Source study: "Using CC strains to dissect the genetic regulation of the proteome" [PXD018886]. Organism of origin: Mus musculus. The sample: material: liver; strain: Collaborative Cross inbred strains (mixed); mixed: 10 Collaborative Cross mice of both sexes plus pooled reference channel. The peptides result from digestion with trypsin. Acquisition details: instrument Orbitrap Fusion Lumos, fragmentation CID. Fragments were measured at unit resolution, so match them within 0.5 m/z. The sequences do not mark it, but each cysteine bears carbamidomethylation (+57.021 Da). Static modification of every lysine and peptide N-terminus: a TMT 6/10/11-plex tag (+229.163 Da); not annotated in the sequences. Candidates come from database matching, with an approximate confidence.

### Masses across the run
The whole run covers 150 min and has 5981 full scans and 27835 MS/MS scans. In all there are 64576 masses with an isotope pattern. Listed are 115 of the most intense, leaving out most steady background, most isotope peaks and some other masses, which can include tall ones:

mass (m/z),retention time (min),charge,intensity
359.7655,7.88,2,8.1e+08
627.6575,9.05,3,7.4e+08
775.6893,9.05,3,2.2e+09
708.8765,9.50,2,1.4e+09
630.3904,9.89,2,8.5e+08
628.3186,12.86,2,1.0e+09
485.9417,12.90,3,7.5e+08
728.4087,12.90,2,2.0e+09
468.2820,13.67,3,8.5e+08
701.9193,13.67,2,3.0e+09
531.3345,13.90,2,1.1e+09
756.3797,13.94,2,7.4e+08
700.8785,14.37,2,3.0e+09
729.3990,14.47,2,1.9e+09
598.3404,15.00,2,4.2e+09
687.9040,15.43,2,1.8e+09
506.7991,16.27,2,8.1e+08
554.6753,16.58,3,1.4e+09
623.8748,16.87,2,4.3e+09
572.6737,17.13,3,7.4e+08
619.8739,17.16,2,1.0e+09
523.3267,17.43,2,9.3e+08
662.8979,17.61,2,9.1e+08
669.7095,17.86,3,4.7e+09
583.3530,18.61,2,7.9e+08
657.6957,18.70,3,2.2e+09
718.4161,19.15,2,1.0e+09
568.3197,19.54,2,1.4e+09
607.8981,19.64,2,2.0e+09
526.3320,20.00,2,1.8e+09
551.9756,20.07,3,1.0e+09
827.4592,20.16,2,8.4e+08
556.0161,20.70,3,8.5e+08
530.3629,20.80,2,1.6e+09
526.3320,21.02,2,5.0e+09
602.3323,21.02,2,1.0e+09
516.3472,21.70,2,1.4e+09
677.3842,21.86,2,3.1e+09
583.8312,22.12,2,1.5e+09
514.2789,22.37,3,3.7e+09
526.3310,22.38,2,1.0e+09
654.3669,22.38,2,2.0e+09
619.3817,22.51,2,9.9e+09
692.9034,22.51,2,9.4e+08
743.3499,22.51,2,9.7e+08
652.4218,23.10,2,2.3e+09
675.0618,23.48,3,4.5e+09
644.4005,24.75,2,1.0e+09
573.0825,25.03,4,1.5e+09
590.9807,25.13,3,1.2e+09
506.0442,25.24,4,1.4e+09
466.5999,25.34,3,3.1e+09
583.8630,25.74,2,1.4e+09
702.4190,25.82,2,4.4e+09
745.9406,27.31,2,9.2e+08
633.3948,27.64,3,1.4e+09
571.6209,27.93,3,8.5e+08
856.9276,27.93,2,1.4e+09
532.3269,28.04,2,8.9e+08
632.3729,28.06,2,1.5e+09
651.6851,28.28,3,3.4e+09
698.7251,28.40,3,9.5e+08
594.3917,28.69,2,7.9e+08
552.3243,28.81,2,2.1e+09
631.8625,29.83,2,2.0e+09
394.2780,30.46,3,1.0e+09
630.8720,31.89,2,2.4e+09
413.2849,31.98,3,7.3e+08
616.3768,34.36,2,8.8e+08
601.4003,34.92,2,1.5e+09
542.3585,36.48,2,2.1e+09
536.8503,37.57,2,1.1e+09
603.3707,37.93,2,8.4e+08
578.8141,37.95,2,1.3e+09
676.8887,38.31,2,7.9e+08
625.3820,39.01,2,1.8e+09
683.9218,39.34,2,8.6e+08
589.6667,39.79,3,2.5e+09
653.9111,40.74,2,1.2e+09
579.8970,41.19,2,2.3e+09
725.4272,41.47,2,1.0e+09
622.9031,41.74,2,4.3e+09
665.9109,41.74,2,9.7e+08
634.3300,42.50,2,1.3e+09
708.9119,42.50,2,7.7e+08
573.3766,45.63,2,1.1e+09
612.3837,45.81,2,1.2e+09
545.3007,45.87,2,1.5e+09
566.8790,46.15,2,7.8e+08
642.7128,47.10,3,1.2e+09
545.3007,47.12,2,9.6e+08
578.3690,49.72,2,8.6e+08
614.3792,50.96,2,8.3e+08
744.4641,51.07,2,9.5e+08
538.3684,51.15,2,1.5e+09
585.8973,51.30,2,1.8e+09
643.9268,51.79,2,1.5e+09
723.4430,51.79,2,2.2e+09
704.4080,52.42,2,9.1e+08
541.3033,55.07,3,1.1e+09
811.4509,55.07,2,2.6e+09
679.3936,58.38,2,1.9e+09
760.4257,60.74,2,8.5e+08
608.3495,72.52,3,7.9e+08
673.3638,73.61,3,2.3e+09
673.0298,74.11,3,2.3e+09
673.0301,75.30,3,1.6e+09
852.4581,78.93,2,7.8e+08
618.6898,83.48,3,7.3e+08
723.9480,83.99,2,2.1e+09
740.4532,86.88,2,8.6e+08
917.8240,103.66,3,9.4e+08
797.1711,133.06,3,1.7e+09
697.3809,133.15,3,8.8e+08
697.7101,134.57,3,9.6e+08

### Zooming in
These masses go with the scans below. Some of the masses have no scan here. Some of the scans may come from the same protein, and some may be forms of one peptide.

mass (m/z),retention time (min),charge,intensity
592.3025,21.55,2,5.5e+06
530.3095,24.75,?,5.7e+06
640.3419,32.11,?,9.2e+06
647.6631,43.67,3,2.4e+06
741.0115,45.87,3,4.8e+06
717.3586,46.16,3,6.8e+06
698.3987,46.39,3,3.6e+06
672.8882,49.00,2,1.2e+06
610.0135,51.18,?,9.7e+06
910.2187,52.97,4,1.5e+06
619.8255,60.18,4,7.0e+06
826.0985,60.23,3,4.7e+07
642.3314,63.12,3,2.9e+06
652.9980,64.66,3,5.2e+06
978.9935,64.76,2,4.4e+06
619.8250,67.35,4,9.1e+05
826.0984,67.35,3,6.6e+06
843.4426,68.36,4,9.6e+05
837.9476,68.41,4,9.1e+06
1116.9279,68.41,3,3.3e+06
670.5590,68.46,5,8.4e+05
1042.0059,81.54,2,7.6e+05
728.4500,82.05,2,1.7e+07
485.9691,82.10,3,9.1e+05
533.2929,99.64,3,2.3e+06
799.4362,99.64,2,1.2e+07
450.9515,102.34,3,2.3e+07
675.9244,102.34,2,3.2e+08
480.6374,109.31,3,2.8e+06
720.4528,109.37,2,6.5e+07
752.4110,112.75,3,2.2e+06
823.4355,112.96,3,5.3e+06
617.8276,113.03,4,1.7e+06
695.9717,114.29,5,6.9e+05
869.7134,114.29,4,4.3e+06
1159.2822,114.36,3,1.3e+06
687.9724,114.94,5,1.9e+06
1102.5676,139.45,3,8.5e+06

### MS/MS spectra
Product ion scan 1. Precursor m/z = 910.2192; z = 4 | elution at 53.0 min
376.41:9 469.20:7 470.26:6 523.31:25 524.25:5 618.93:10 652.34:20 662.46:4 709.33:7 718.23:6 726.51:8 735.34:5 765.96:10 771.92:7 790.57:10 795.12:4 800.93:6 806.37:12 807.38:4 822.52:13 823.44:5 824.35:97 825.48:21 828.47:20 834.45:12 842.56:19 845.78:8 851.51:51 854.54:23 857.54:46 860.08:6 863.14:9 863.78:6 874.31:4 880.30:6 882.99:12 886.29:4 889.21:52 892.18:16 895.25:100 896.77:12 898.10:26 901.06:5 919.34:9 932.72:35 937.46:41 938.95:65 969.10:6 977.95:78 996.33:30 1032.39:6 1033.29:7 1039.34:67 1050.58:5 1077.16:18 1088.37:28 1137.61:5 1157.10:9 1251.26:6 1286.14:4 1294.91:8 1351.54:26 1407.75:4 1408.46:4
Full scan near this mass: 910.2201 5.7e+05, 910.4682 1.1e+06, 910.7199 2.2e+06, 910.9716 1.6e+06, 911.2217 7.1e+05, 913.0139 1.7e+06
Peak annotations: y1+ = 376.41 | y6++ = 469.20 | y2+ or b3+ = 523.31 | b9++ = 618.93 | y3+ = 652.34 | b10++ = 662.46 | y4+ = 709.33 | b11++ = 726.51 | b12++ = 790.57 | y5-H2O+ = 806.37 | y5+ = 824.35 | y5+ isotope = 825.48 | b20+++ = 834.45 | y13++ = 842.56 | b13++ = 854.54 | b14-H2O++ = 889.21 | b14++ = 898.10 | y6+ = 937.46 | b23+++ = 938.95 | b15-H2O++ = 969.10 | b15++ = 977.95 | b25+++ = 996.33 | y25+++ or b26+++ = 1039.34 | y7+ = 1050.58 | b17++ = 1077.16 | b27+++ = 1088.37 | b18++ = 1157.10 | b22++ = 1351.54 | b23++ = 1407.75
Assignment: GHVLFRPTVSQQQSCPTCSTSLLN[+0.9840]GEFK
Assignment confidence: 98%
From: Inter-alpha-trypsin inhibitor heavy chain H1 (Itih1, Q8K159)

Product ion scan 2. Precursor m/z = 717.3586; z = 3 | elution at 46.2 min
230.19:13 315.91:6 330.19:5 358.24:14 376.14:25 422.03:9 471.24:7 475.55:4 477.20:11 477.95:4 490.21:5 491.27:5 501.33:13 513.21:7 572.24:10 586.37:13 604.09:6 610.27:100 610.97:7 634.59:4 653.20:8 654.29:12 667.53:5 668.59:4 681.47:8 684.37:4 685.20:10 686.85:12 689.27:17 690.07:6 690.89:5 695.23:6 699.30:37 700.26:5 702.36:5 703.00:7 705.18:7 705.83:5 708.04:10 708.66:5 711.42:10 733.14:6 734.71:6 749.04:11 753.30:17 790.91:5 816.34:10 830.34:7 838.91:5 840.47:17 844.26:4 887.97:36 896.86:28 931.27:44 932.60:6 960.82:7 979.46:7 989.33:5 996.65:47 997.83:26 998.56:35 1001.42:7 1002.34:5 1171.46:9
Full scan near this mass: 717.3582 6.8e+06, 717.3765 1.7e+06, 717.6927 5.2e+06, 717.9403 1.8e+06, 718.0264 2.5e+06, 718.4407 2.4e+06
Peak annotations: a1+ = 330.19 | b1+ or y1-H2O+ = 358.24 | y1+ = 376.14 | b2+ = 471.24 | y6++ = 501.33 | y8++ = 610.27 | y3+ = 654.29 | b10++ = 699.30 | precursor-H2O+++ = 711.42 | b11++ = 749.04 | y4+ = 753.30 | b5+ = 816.34 | b12++ = 830.34 | y12++ = 840.47 | b13++ = 887.97 | y13++ = 896.86 | b6+ = 931.27 | y6+ = 1001.42
Assignment: QLGCQDAFPEVYDK plus a sodium ion in place of a proton (+21.982 Da), site not determined
Assignment confidence: 90%
From: Delta(24)-sterol reductase (Dhcr24, Q8VCH6)

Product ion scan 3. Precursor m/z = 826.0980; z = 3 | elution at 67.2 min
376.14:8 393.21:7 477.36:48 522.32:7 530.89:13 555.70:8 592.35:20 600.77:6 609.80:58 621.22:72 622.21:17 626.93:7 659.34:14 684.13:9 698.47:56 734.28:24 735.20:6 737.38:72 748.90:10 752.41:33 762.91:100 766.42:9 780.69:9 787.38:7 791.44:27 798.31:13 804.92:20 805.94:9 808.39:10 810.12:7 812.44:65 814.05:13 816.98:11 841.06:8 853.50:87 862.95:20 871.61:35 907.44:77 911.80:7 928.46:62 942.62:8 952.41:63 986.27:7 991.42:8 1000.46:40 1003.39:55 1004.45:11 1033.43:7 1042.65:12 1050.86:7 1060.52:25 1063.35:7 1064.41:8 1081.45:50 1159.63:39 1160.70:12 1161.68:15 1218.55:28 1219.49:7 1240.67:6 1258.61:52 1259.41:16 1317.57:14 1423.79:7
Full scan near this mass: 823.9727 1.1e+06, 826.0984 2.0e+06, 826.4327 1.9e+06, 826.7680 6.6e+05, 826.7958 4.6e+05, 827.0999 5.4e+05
Peak annotations: y1+ = 376.14 | b1+ = 393.21 | y2+ = 477.36 | y3+ = 592.35 | y8++ = 609.80 | b3+ = 621.22 | b3+ isotope = 622.21 | y9++ = 659.34 | b11++ = 698.47 | b4+ or y4-H2O+ = 734.28 | y11++ = 737.38 | y4+ = 752.41 | b12++ = 762.91 | b5+ = 791.44 | b13++ = 812.44 | y5+ = 853.50 | b14++ or y14-H2O++ = 862.95 | y14++ = 871.61 | y15++ = 928.46 | y6+ = 952.41 | b16-H2O++ = 991.42 | b16++ = 1000.46 | b7+ = 1003.39 | b7+ isotope = 1004.45 | y17-H2O++ = 1033.43 | b17++ = 1050.86 | b8+ = 1060.52 | y7-H2O+ = 1063.35 | y7-NH3+ = 1064.41 | y7+ = 1081.45 | b9+ = 1159.63 | b9+ isotope = 1160.70 | y8+ = 1218.55 | y8+ isotope = 1219.49 | b10-H2O+ = 1240.67 | b10+ = 1258.61 | b10+ isotope = 1259.41 | y9+ = 1317.57
Assignment: YIDLGPN[+0.9840]GVVHEVTCDTK
Assignment confidence: 98%
From: Cytochrome P450 2C40 (Cyp2c40, P56657)

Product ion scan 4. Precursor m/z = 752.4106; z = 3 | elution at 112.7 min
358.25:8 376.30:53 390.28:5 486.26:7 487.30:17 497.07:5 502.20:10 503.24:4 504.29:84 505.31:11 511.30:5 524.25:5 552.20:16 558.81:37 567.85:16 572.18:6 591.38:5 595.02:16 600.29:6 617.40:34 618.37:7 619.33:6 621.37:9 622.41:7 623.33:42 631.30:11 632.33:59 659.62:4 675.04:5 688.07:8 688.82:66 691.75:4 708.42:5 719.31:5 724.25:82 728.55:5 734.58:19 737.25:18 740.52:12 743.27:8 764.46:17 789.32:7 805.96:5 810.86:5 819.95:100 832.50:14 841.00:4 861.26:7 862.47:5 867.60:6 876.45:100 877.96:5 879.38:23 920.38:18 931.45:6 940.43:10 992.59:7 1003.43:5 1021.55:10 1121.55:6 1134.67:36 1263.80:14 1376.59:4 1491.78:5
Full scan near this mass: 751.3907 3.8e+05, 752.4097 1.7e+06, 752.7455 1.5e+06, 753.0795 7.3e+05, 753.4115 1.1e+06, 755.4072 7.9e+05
Peak annotations: y1+ = 376.30 | y2-H2O+ = 486.26 | y2-NH3+ = 487.30 | b7-H2O++ = 502.20 | y2+ = 504.29 | y2+ isotope = 505.31 | b7++ = 511.30 | b8-H2O++ = 558.81 | b8++ = 567.85 | y3-NH3+ = 600.29 | y3+ = 617.40 | y3+ isotope = 618.37 | b9-H2O++ = 623.33 | b3+ = 631.30 | b9++ = 632.33 | b10++ = 688.82 | b11-H2O++ = 737.25 | y4+ = 764.46 | b5+ = 789.32 | b12-H2O++ = 810.86 | b12++ = 819.95 | b13-H2O++ = 867.60 | b13++ = 876.45 | y5+ = 879.38 | b6+ = 920.38 | b14-H2O++ = 931.45 | b14++ or y14-H2O++ = 940.43 | y6+ = 992.59 | b7-H2O+ = 1003.43 | b7+ = 1021.55 | y7+ = 1121.55 | b8+ = 1134.67 | b9+ = 1263.80 | b10+ = 1376.59 | b11+ = 1491.78
Assignment: QCIGTMTIEIDFLQK
Assignment confidence: 99%
From: Vesicle-fusing ATPase (Nsf, P46460)

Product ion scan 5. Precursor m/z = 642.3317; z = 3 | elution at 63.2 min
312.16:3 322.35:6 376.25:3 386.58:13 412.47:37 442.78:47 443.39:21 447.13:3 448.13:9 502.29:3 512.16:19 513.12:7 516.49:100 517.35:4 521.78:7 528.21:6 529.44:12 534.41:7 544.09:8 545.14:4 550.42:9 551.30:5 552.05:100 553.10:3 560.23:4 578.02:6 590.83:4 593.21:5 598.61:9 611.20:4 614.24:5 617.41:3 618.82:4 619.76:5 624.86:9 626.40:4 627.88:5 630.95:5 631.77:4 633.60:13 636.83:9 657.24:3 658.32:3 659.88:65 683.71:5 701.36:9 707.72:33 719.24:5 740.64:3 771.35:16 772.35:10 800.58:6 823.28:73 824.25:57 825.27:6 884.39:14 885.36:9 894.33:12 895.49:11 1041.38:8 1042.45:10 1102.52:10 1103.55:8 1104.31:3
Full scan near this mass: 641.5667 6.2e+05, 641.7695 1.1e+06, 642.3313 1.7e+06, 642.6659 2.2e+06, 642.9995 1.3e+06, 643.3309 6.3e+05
Peak annotations: b7++ = 442.78 | y8++ = 448.13 | y4+ = 512.16 | y4+ isotope = 513.12 | b8++ = 516.49 | b9++ = 552.05 | y5-H2O+ = 593.21 | y5+ = 611.20 | b12++ = 707.72 | b6+ = 771.35 | b6+ isotope = 772.35 | y7+ = 823.28 | b7+ = 884.39 | y8+ = 894.33 | y9+ = 1041.38 | b9+ = 1102.52 | b9+ isotope = 1103.55
Assignment: GGAEVQIFAPDVPQMH
Assignment confidence: 90%
From: Glutamine amidotransferase-like class 1 domain-containing protein 3, mitochondrial (Gatd3, Q9D172)

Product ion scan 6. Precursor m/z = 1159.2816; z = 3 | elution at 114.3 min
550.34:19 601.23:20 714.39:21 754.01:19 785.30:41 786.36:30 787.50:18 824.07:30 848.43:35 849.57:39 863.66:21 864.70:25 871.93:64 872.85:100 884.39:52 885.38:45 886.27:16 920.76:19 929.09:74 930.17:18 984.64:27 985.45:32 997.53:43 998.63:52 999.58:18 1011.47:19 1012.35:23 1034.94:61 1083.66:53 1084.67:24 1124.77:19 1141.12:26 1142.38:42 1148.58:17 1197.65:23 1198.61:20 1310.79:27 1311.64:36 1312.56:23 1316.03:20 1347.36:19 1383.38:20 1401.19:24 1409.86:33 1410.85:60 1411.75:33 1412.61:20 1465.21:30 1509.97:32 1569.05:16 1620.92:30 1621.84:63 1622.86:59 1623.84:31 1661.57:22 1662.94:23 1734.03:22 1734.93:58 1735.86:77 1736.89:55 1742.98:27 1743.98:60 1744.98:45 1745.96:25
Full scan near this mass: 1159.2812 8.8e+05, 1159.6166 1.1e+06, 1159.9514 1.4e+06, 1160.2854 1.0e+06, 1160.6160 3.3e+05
Peak annotations: y3+ = 550.34 | b3+ = 601.23 | b4+ = 714.39 | b5+ = 785.30 | y6+ = 848.43 | y14++ = 871.93 | b6+ = 884.39 | b15++ = 984.64 | b7+ = 997.53 | y7+ = 1011.47 | b17++ = 1083.66 | y18++ = 1124.77 | b19++ = 1197.65 | y10+ = 1310.79 | y11+ = 1409.86 | b12+ = 1620.92 | b13+ = 1734.03 | y14+ = 1742.98
Assignment: LEELAVICANYDIPHVVNNAYGLQSSK
Assignment confidence: 99%
From: O-phosphoseryl-tRNA(Sec) selenium transferase (Sepsecs, Q6P6M7)

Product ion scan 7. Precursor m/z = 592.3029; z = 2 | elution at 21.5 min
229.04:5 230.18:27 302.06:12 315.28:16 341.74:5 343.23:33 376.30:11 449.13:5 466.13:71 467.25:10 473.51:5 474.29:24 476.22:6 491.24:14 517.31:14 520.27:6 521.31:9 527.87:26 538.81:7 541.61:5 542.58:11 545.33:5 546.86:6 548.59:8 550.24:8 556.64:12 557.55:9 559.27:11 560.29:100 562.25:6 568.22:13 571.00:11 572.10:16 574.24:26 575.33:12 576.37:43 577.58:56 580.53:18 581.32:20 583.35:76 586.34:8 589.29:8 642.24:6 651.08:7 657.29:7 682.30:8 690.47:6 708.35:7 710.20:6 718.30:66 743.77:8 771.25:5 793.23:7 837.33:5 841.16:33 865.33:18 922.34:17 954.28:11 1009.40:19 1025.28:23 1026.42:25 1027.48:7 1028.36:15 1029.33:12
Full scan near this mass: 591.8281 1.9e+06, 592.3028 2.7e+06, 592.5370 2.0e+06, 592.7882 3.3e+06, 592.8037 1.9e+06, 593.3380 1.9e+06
Peak annotations: y3-NH3+ = 302.06 | a1+ = 315.28 | b1+ = 343.23 | y4-NH3+ = 449.13 | y4+ = 466.13 | y4+ isotope = 467.25 | b2+ = 474.29 | precursor-H2O++ = 583.35 | b3+ = 589.29 | y6+ = 710.20 | b4+ = 718.30 | a5+ = 837.33 | y7+ = 841.16 | b5+ = 865.33 | b6+ = 922.34 | b7+ = 1009.40
Assignment: IMDEFGSR
Assignment confidence: 99%
From: Tubulin--tyrosine ligase-like protein 12 (Ttll12, Q3UDE2)

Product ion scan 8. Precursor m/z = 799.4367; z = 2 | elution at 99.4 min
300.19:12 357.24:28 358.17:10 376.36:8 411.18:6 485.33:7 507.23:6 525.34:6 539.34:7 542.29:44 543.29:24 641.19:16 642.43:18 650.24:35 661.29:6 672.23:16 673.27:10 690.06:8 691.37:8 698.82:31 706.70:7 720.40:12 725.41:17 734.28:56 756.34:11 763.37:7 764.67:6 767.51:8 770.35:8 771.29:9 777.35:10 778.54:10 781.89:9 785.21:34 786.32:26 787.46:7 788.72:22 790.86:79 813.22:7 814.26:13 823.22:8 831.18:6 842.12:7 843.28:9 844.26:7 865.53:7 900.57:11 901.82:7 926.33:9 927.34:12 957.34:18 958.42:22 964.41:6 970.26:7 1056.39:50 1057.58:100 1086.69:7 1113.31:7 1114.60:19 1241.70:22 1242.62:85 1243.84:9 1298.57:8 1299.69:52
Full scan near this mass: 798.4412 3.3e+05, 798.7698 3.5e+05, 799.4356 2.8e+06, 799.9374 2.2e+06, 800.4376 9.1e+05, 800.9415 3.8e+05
Peak annotations: y3+ = 300.19 | y4+ = 357.24 | y5+ = 485.33 | y6+ = 542.29 | y7+ = 641.19 | b4+ = 672.23 | y8+ = 756.34 | b5-H2O+ = 767.51 | b5+ = 785.21 | y9+ = 813.22 | a6+ = 814.26 | y10+ = 926.33 | b7+ = 957.34 | b8+ = 1056.39 | b9+ = 1113.31 | b10+ = 1241.70 | b11+ = 1298.57
Assignment: LDDVLGDVGQGPAL
Assignment confidence: 99%
From: O-phosphoseryl-tRNA(Sec) selenium transferase (Sepsecs, Q6P6M7)

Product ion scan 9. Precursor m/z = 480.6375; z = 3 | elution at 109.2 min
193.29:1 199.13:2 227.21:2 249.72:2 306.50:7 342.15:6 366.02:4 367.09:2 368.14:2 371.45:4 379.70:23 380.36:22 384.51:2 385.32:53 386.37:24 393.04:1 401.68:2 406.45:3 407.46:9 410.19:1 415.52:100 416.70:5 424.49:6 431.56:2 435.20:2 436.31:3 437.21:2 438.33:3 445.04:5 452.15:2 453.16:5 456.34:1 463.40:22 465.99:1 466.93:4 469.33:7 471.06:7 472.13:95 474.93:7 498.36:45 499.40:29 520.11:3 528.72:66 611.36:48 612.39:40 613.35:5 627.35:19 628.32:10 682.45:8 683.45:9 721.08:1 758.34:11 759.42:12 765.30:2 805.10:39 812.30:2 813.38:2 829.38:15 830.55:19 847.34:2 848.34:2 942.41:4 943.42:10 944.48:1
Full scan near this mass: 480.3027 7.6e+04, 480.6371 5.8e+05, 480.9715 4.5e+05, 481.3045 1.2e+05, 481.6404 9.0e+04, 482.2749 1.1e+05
Peak annotations: y4++ = 249.72 | y5++ = 306.50 | b5++ = 379.70 | y3+ = 385.32 | y7++ = 407.46 | b6++ = 415.52 | b2-H2O+ = 438.33 | b7++ = 472.13 | y4+ = 498.36 | b8++ = 528.72 | y5+ = 611.36 | b4+ = 627.35 | y6+ = 682.45 | b5+ = 758.34 | y7+ = 813.38 | b6+ = 829.38 | b7+ = 942.41
Assignment: LIGNMALLPLR
Assignment confidence: 99%
From: Actin-related protein 2/3 complex subunit 3 (Arpc3, Q9JM76)

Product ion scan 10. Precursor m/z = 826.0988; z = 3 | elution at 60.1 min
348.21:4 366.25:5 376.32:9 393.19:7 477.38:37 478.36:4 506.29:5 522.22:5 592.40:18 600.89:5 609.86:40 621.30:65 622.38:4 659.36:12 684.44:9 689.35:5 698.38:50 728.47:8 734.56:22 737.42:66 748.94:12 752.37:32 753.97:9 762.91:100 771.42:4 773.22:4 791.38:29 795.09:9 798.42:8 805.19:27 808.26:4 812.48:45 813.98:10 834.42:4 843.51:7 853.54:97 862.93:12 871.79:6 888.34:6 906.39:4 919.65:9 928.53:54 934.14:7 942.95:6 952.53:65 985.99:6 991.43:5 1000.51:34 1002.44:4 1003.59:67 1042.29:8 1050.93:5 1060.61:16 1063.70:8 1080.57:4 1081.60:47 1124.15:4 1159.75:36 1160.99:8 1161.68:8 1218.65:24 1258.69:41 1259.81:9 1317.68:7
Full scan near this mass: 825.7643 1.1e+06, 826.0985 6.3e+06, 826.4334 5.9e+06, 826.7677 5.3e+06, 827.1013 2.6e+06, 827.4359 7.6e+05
Same precursor as scan 3, but 7 min earlier. Recurring here: scan 3's y6+, y7+, y8+, y8++, y9+, y9++, y11++ and y15++.
Peak annotations: y1+ = 376.32 | b1+ = 393.19 | y2+ = 477.38 | b2+ = 506.29 | y3+ = 592.40 | y8++ = 609.86 | b3+ = 621.30 | b3+ isotope = 622.38 | y9++ = 659.36 | b11++ = 698.38 | y11-H2O++ = 728.47 | b4+ = 734.56 | y11++ = 737.42 | y4+ = 752.37 | b12-H2O++ = 753.97 | b12++ = 762.91 | b5+ = 791.38 | y12++ = 795.09 | b13++ = 812.48 | y13++ = 843.51 | y5+ = 853.54 | b14++ or y14-H2O++ = 862.93 | y15-H2O++ = 919.65 | y15++ = 928.53 | b15-H2O++ = 934.14 | b15++ = 942.95 | y6+ = 952.53 | y16++ = 985.99 | b16++ = 1000.51 | b7+ = 1003.59 | b8+ = 1060.61 | y7+ = 1081.60 | b9+ = 1159.75 | y8+ = 1218.65 | b10+ = 1258.69 | b10+ isotope = 1259.81 | y9+ = 1317.68
Assignment: YIDLGPN[+0.9840]GVVHEVTCDTK
Assignment confidence: 99%
From: Cytochrome P450 2C40 (Cyp2c40, P56657)

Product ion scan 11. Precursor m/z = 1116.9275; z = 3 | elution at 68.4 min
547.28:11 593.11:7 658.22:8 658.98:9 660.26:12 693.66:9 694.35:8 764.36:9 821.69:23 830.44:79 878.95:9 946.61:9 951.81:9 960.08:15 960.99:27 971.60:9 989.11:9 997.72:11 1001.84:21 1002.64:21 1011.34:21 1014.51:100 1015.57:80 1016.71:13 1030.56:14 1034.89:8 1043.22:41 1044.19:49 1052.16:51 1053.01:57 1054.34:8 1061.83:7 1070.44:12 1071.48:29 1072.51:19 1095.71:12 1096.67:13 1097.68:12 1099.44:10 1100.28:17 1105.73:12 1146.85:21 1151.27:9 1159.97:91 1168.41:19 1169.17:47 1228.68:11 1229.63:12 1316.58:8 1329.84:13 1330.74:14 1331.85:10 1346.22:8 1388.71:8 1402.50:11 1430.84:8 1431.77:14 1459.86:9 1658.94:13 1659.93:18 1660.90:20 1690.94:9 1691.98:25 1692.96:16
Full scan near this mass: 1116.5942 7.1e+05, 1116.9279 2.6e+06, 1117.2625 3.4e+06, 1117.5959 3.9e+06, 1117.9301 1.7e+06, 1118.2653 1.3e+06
Peak annotations: y3+ = 547.28 | b8++ = 593.11 | b9++ = 658.22 | y4+ = 660.26 | b10++ = 694.35 | b14++ = 878.95 | b15++ = 960.08 | b6+ = 971.60 | y7+ = 1014.51 | y7+ isotope = 1015.57 | b17-H2O++ = 1052.16 | b7+ = 1070.44 | b19++ = 1168.41 | y9+ = 1228.68 | y10+ = 1329.84 | y11+ = 1430.84 | b13+ = 1658.94 | y13+ = 1690.94
Assignment: IVQTYHVNMAGTNPYTTITPQEINGK
Assignment confidence: 99%
From: Alpha-actinin-1 (Actn1, Q7TPR4)

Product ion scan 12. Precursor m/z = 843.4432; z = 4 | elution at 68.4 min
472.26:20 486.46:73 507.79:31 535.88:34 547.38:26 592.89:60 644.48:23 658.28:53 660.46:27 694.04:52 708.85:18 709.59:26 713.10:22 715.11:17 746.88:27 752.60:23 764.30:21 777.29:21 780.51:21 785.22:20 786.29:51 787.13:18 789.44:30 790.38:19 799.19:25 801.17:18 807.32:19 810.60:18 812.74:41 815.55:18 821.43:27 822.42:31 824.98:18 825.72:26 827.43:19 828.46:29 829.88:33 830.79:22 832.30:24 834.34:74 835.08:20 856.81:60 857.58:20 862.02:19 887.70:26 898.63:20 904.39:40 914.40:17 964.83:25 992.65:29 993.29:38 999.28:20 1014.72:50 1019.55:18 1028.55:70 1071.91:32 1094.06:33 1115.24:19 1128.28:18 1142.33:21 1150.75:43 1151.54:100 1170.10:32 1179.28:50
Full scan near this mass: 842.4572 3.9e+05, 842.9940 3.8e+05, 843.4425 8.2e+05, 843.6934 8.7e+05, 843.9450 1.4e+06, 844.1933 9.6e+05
Peak annotations: -
Assignment: none found

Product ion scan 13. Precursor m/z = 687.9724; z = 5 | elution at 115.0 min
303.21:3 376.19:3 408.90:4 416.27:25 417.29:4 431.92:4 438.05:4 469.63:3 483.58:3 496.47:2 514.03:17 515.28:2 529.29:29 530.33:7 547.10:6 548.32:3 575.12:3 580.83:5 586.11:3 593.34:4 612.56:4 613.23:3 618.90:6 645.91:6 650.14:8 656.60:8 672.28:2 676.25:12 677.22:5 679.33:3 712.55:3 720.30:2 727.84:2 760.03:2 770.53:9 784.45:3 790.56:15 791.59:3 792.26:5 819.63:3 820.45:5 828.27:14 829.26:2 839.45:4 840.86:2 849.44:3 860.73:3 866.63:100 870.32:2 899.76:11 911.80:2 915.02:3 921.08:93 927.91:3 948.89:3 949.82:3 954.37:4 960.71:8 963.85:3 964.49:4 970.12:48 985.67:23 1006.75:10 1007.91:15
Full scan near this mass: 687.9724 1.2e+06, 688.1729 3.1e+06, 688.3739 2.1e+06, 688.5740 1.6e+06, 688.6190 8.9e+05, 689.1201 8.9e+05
Peak annotations: y2+ = 303.21 | y3+ = 416.27 | y3+ isotope = 417.29 | y4+ = 529.29 | y4+ isotope = 530.33 | b7++ = 656.60 | y5+ = 676.25 | y5+ isotope = 677.22 | b9++ = 770.53 | b16+++ = 790.56 | b17+++ = 828.27 | y6+ = 839.45 | b18+++ = 866.63 | y14++ = 899.76 | b19+++ = 921.08 | y7+ = 954.37 | b20+++ = 970.12 | y16++ = 1006.75 | b21+++ = 1007.91
Assignment: IKEHEESLDVTNPRDFIDYFLIQR
Assignment confidence: 99%
From: Cytochrome P450 2C40 (Cyp2c40, P56657)

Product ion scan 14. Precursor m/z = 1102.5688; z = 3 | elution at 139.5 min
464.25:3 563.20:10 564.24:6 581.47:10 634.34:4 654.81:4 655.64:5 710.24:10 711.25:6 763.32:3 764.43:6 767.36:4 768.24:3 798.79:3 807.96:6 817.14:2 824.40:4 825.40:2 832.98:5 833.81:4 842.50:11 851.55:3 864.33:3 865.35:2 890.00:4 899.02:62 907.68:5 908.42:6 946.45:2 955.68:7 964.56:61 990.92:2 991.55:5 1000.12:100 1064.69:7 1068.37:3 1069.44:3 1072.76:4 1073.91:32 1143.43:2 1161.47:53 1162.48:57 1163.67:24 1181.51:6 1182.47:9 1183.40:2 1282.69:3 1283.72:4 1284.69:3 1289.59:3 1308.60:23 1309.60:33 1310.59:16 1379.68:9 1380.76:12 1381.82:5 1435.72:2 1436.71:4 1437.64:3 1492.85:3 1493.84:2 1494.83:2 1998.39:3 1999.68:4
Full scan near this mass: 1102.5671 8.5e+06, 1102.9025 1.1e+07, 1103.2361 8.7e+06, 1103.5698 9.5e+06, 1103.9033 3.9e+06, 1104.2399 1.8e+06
Peak annotations: -
Assignment: unassigned

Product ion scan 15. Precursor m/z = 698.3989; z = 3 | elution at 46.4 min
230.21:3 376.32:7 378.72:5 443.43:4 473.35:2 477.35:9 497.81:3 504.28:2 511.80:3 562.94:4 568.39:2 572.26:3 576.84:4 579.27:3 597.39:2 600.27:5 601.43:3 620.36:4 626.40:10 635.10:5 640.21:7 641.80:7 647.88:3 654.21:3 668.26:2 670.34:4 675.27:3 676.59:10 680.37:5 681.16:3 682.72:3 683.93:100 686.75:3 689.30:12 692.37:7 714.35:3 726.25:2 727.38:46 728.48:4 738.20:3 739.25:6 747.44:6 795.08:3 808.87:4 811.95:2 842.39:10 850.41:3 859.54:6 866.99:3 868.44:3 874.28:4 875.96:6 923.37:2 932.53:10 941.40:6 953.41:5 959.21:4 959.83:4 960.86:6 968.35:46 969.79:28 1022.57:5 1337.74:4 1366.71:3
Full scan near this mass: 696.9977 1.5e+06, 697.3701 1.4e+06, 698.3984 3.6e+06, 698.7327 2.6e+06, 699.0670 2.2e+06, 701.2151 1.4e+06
Peak annotations: y1+ = 376.32 | y2+ = 477.35 | a3+ = 572.26 | b7++ = 576.84 | b3+ = 600.27 | b8++ = 626.40 | y3+ = 640.21 | b9++ = 683.93 | y4+ = 727.38 | y4+ isotope = 728.48 | y10++ = 747.44 | b11++ = 808.87 | y11++ = 811.95 | y5+ = 842.39 | b12++ = 859.54 | y12++ = 875.96 | y6+ = 941.40 | y9+ = 1337.74 | b9+ = 1366.71
Assignment: LQERPWLVDSYTK
Assignment confidence: 99%
From: 4'-phosphopantetheine phosphatase (Pank4, Q80YV4)

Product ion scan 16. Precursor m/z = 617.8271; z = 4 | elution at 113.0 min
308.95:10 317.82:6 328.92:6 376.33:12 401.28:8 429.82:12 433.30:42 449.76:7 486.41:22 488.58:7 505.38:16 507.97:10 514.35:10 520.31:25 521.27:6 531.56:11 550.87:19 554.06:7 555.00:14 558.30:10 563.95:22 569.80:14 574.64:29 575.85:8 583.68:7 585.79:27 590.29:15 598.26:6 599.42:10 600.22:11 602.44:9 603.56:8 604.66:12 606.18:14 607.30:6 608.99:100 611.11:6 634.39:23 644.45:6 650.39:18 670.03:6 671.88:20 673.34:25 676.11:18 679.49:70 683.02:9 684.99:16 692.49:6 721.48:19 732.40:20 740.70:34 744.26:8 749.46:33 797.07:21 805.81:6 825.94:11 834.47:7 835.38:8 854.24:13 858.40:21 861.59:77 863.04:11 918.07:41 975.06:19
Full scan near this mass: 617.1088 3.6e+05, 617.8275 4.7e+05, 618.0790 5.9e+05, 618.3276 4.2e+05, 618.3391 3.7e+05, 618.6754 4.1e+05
Peak annotations: y4++ = 317.82 | y1+ = 376.33 | y2+ = 433.30 | y6++ = 449.76 | y7++ = 514.35 | y3+ = 520.31 | y3+ isotope = 521.27 | b10++ = 550.87 | b4+ = 558.30 | y8++ = 563.95 | y4+ = 634.39 | b12++ = 671.88 | y10++ = 684.99 | b13++ = 721.48 | b6+ = 744.26 | y11++ = 749.46 | y12++ = 805.81 | y13++ = 834.47 | b8+ = 858.40 | b15++ = 861.59 | y14++ = 863.04 | b16++ = 918.07 | b17++ = 975.06
Assignment: VAGTGEGGLEELVEELNSGK with a sodium ion in place of a proton (+21.982 Da) (unlocalised)
Assignment confidence: 90%
From: Drebrin-like protein (Dbnl, Q62418)

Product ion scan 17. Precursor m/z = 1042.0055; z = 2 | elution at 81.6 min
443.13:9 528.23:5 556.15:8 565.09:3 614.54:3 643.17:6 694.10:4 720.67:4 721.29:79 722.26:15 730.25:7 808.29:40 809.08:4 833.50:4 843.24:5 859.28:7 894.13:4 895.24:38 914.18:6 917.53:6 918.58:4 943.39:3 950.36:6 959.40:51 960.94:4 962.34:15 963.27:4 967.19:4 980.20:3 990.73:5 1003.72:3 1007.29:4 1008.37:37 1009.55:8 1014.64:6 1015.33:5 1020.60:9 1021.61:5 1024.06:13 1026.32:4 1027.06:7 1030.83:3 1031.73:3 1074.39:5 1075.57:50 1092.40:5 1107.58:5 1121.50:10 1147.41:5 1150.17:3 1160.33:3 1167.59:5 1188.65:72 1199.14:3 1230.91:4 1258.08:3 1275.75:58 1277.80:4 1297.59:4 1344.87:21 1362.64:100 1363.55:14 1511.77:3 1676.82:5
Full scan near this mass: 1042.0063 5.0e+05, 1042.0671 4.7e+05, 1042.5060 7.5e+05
Peak annotations: b2+ = 443.13 | y6+ = 721.29 | y6+ isotope = 722.26 | y7+ = 808.29 | b5+ = 833.50 | y8+ = 895.24 | b6+ = 962.34 | b6+ isotope = 963.27 | y9+ = 1008.37 | y9+ isotope = 1009.55 | b7+ = 1075.57 | y10+ = 1121.50 | b8+ = 1188.65 | b9+ = 1275.75 | b10+ = 1362.64 | b10+ isotope = 1363.55 | y13+ = 1511.77 | b13+ = 1676.82
Assignment: VNECTEILSSPGCQIF
Assignment confidence: 99%
From: Cytochrome P450 2C40 (Cyp2c40, P56657)

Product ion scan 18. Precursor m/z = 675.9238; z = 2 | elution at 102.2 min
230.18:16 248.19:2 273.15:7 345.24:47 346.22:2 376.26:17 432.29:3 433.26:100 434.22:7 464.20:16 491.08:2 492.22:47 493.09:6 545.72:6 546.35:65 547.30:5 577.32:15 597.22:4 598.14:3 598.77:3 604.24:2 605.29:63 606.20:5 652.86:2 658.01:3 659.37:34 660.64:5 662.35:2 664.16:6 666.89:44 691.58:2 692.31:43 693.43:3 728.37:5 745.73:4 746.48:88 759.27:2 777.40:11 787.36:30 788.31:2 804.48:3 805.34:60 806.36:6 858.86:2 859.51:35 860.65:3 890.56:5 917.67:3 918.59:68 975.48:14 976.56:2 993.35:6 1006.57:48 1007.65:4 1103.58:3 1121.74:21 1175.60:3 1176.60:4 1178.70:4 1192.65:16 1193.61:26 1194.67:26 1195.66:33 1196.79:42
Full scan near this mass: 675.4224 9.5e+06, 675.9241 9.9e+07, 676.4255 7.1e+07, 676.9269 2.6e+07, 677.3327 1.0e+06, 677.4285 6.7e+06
Peak annotations: b1+ = 345.24 | y1+ = 376.26 | y2+ = 433.26 | y2+ isotope = 434.22 | a2+ = 464.20 | b2+ = 492.22 | b2+ isotope = 493.09 | y3+ = 546.35 | y3+ isotope = 547.30 | a3+ = 577.32 | b3+ = 605.29 | b3+ isotope = 606.20 | y4+ = 659.37 | precursor-H2O++ = 666.89 | b4+ = 692.31 | b4+ isotope = 693.43 | y5-H2O+ = 728.37 | y5+ = 746.48 | a5+ = 777.40 | b5-H2O+ = 787.36 | b5-H2O+ isotope = 788.31 | b5+ = 805.34 | b5+ isotope = 806.36 | y6+ = 859.51 | y6+ isotope = 860.65 | a6+ = 890.56 | b6+ = 918.59 | b7+ = 975.48 | b7+ isotope = 976.56 | y7+ = 1006.57 | y7+ isotope = 1007.65
Assignment: DFLSLIGK
Assignment confidence: 99%
From: Cytochrome P450 2C40 (Cyp2c40, P56657)

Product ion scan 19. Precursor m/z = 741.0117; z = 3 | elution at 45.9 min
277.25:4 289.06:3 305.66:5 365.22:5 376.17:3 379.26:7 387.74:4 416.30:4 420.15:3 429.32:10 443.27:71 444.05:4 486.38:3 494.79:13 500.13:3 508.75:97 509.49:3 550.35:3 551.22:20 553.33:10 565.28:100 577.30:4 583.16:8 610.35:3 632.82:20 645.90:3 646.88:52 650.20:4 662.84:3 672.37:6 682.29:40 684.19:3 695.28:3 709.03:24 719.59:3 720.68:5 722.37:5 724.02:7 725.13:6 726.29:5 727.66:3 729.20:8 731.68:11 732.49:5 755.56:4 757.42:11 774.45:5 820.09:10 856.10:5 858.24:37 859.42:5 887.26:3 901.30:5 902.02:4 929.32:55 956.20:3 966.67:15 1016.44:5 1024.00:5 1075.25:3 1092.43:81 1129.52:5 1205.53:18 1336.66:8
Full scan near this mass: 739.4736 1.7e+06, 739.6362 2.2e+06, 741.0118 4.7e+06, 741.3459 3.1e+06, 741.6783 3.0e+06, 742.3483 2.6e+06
Peak annotations: b3++ = 277.25 | b4++ = 305.66 | b5++ = 379.26 | b2+ = 416.30 | y3+ = 420.15 | b6++ = 443.27 | b7++ = 508.75 | b3+ = 553.33 | b8++ or y4-H2O+ = 565.28 | y4+ = 583.16 | b4+ = 610.35 | b9++ = 646.88 | b10++ = 682.29 | b5+ = 757.42 | b12++ = 820.09 | y6+ = 858.24 | y6+ isotope = 859.42 | y7+ = 929.32 | b14++ = 966.67 | b7+ = 1016.44 | b15++ = 1024.00 | y8+ = 1092.43 | b8+ = 1129.52 | y9+ = 1205.53 | y10+ = 1336.66
Assignment: SVHGFQMLYADCYMNR
Assignment confidence: 99%
From: Delta(24)-sterol reductase (Dhcr24, Q8VCH6)

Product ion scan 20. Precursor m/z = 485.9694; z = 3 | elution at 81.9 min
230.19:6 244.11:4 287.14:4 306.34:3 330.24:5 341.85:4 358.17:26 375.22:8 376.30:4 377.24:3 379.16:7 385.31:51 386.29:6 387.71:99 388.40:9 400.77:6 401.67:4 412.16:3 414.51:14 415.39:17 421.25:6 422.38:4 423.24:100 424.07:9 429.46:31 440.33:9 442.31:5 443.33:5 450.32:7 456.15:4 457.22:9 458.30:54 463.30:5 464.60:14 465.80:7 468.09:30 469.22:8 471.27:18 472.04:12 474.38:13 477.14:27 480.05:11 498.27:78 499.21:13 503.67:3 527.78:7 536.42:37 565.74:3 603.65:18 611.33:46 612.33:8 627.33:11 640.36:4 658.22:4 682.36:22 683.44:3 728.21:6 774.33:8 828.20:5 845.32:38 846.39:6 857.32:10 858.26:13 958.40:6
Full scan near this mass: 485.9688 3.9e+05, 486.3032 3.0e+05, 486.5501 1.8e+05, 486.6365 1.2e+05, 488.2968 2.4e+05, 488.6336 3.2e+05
Compared with scan 9, this peptide measures about 16.00 Da heavier. Shared peaks include that scan's b4+, y3+, y4+, y5+, y5++ and y6+. Shifted by that mass, divided by the ion's charge: scan 9's b5+ to 774.33, b5++ to 387.71, b6+ to 845.32, b6++ to 423.24, b7+ to 958.40.
Peak annotations: y5++ = 306.34 | y6++ = 341.85 | y3+ = 385.31 | y3+ isotope = 386.29 | b5++ = 387.71 | y7++ = 415.39 | b6++ = 423.24 | y4+ = 498.27 | y4+ isotope = 499.21 | b8++ = 536.42 | y5+ = 611.33 | y5+ isotope = 612.33 | b4+ = 627.33 | y6+ = 682.36 | y6+ isotope = 683.44 | b5+ = 774.33 | b6+ = 845.32 | b6+ isotope = 846.39 | b7+ = 958.40
Assignment: LIGNM[+15.9949]ALLPLR
Assignment confidence: 99%
From: Actin-related protein 2/3 complex subunit 3 (Arpc3, Q9JM76)

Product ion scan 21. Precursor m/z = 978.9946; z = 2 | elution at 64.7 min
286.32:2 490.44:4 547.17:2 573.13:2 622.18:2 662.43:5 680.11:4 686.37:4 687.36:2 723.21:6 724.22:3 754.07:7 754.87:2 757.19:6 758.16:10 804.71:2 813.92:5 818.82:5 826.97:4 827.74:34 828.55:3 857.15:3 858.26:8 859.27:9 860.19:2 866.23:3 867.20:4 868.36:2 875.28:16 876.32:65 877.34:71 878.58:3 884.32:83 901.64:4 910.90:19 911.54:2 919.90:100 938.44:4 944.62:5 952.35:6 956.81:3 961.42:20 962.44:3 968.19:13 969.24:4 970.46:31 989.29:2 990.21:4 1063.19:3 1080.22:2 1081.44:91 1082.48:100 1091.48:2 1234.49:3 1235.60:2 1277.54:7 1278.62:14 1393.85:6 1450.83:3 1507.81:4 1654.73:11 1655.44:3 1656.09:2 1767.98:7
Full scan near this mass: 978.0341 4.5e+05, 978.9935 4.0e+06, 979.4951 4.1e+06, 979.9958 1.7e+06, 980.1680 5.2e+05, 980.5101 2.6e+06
Peak annotations: y6-H2O+ = 547.17 | b4+ = 622.18 | y7+ = 680.11 | b5+ = 723.21 | b5+ isotope = 724.22 | y9-H2O+ = 858.26 | y9-NH3+ = 859.27 | y9-NH3+ isotope = 860.19 | b7+ = 867.20 | b7+ isotope = 868.36 | y9+ = 876.32 | b8+ = 968.19 | b8+ isotope = 969.24 | y10+ = 989.29 | b9+ = 1081.44 | y13+ = 1234.49 | y13+ isotope = 1235.60 | b11+ = 1277.54
Assignment: SGM[+15.9949]TTGSTLPVDGGFLAT
Assignment confidence: 90%
From: L-xylulose reductase (Dcxr, Q91X52)

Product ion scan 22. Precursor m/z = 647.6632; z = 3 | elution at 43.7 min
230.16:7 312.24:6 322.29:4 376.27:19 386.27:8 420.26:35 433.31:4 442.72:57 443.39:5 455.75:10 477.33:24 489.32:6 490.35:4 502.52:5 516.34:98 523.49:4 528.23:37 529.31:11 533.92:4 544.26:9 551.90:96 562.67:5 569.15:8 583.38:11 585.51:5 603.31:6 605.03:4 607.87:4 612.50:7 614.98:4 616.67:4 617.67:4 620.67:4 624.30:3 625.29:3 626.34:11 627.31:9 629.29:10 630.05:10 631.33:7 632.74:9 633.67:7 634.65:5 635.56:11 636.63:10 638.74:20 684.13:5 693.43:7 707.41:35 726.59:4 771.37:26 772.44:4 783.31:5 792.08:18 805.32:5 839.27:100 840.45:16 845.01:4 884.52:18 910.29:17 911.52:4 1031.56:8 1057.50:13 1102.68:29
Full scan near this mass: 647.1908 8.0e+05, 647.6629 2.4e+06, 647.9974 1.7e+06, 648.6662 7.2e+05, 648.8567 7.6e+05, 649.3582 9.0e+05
Relative to scan 5, the neutral mass is about 15.99 Da heavier. Recurring here: scan 5's b6+, b7+, b7++, b8++, b9+, b9++ and b12++. Moved by the same mass, divided by the ion's charge: that scan's y4+ to 528.23, y7+ to 839.27, y8+ to 910.29, y8++ to 455.75, y9+ to 1057.50.
Peak annotations: y7++ = 420.26 | b7++ = 442.72 | y8++ = 455.75 | b8++ = 516.34 | y4+ = 528.23 | b4+ = 544.26 | b9++ = 551.90 | b12++ = 707.41 | b6+ = 771.37 | b6+ isotope = 772.44 | y7+ = 839.27 | y7+ isotope = 840.45 | b7+ = 884.52 | y8+ = 910.29 | b8+ = 1031.56 | y9+ = 1057.50 | b9+ = 1102.68
Assignment: GGAEVQIFAPDVPQM[+15.9949]H
Assignment confidence: 90%
From: Glutamine amidotransferase-like class 1 domain-containing protein 3, mitochondrial (Gatd3, Q9D172)

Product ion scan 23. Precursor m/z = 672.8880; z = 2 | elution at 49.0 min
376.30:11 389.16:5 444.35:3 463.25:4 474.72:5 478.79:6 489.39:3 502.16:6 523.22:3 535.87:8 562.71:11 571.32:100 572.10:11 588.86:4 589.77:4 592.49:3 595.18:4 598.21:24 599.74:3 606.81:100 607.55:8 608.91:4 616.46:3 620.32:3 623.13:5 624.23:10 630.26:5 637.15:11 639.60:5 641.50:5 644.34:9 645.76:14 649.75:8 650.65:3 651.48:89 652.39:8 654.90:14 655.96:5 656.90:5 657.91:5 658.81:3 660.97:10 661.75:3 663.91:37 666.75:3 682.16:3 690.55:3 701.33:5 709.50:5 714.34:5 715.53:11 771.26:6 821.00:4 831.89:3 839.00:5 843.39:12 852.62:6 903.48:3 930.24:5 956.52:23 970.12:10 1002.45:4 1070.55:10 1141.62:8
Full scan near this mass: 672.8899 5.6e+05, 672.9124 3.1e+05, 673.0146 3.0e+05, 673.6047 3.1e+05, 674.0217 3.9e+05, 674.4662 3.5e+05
Peak annotations: y4+ = 389.16 | b2+ = 444.35 | y5+ = 502.16 | y6+ = 630.26 | b4+ = 644.34 | precursor-H2O++ = 663.91 | y7+ = 701.33 | b5+ = 715.53 | b6+ = 843.39 | b7+ = 956.52 | y10+ = 1002.45 | b8+ = 1070.55 | b9+ = 1141.62
Assignment: ITSLAQLNAAN
Assignment confidence: 90%
From: Glutamine amidotransferase-like class 1 domain-containing protein 3, mitochondrial (Gatd3, Q9D172)

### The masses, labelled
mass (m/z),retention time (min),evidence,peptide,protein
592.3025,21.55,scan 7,IMDEFGSR,Ttll12
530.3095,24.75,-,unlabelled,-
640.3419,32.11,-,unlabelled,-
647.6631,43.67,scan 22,GGAEVQIFAPDVPQM[+15.9949]H,Gatd3
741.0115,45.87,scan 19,SVHGFQMLYADCYMNR,Dhcr24
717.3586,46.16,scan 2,"QLGCQDAFPEVYDK, carrying a sodium ion in place of a proton (+21.982 Da) at an undetermined site",Dhcr24
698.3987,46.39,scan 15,LQERPWLVDSYTK,Pank4
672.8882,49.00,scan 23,ITSLAQLNAAN,Gatd3
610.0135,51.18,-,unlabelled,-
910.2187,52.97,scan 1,GHVLFRPTVSQQQSCPTCSTSLLN[+0.9840]GEFK,Itih1
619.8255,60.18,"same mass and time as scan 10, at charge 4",YIDLGPN[+0.9840]GVVHEVTCDTK,Cyp2c40
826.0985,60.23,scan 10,YIDLGPN[+0.9840]GVVHEVTCDTK,Cyp2c40
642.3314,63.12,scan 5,GGAEVQIFAPDVPQMH,Gatd3
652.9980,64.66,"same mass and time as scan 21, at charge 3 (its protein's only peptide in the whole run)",SGM[+15.9949]TTGSTLPVDGGFLAT,Dcxr (rests on one peptide)
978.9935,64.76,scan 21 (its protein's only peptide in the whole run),SGM[+15.9949]TTGSTLPVDGGFLAT,Dcxr (rests on one peptide)
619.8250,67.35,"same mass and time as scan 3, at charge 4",YIDLGPN[+0.9840]GVVHEVTCDTK,Cyp2c40
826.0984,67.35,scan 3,YIDLGPN[+0.9840]GVVHEVTCDTK,Cyp2c40
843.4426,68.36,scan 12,unlabelled,-
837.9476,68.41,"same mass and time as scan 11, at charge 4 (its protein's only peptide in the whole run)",IVQTYHVNMAGTNPYTTITPQEINGK,Actn1 (rests on one peptide)
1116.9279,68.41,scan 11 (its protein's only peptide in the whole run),IVQTYHVNMAGTNPYTTITPQEINGK,Actn1 (rests on one peptide)
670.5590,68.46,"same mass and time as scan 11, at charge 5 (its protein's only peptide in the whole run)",IVQTYHVNMAGTNPYTTITPQEINGK,Actn1 (rests on one peptide)
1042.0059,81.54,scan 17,VNECTEILSSPGCQIF,Cyp2c40
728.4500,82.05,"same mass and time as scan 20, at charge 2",LIGNM[+15.9949]ALLPLR,Arpc3
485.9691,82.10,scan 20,LIGNM[+15.9949]ALLPLR,Arpc3
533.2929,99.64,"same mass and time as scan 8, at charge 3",LDDVLGDVGQGPAL,Sepsecs
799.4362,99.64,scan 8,LDDVLGDVGQGPAL,Sepsecs
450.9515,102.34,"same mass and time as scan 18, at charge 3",DFLSLIGK,Cyp2c40
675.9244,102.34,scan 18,DFLSLIGK,Cyp2c40
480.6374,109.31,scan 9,LIGNMALLPLR,Arpc3
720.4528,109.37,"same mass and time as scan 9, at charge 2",LIGNMALLPLR,Arpc3
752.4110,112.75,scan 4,QCIGTMTIEIDFLQK,Nsf
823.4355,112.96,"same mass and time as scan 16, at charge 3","VAGTGEGGLEELVEELNSGK, carrying a sodium ion in place of a proton (+21.982 Da) at an undetermined site",Dbnl
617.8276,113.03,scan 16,VAGTGEGGLEELVEELNSGK + a sodium ion in place of a proton (+21.982 Da) (site open),Dbnl
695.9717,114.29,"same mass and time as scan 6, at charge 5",LEELAVICANYDIPHVVNNAYGLQSSK,Sepsecs
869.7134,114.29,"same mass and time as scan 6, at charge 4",LEELAVICANYDIPHVVNNAYGLQSSK,Sepsecs
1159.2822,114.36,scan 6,LEELAVICANYDIPHVVNNAYGLQSSK,Sepsecs
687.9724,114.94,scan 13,IKEHEESLDVTNPRDFIDYFLIQR,Cyp2c40
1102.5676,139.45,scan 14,unlabelled,-

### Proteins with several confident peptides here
- Scans 2 and 19: 2 peptides of Delta(24)-sterol reductase (Dhcr24, Q8VCH6). These scans cover residues 463-478 and 496-509 of its 516 residues.
- Scans 3, 10, 13, 17 and 18: 4 peptides of Cytochrome P450 2C40 (Cyp2c40, P56657). These scans cover residues 193-216, 248-271 and 358-375 of its 491 residues.
- Scans 5, 22 and 23: 2 peptides of Glutamine amidotransferase-like class 1 domain-containing protein 3, mitochondrial (Gatd3, Q9D172). These scans cover residues 71-86 and 115-125 of its 266 residues.
- Scans 6 and 8: 2 peptides of O-phosphoseryl-tRNA(Sec) selenium transferase (Sepsecs, Q6P6M7). These scans cover residues 235-261 and 491-504 of its 504 residues.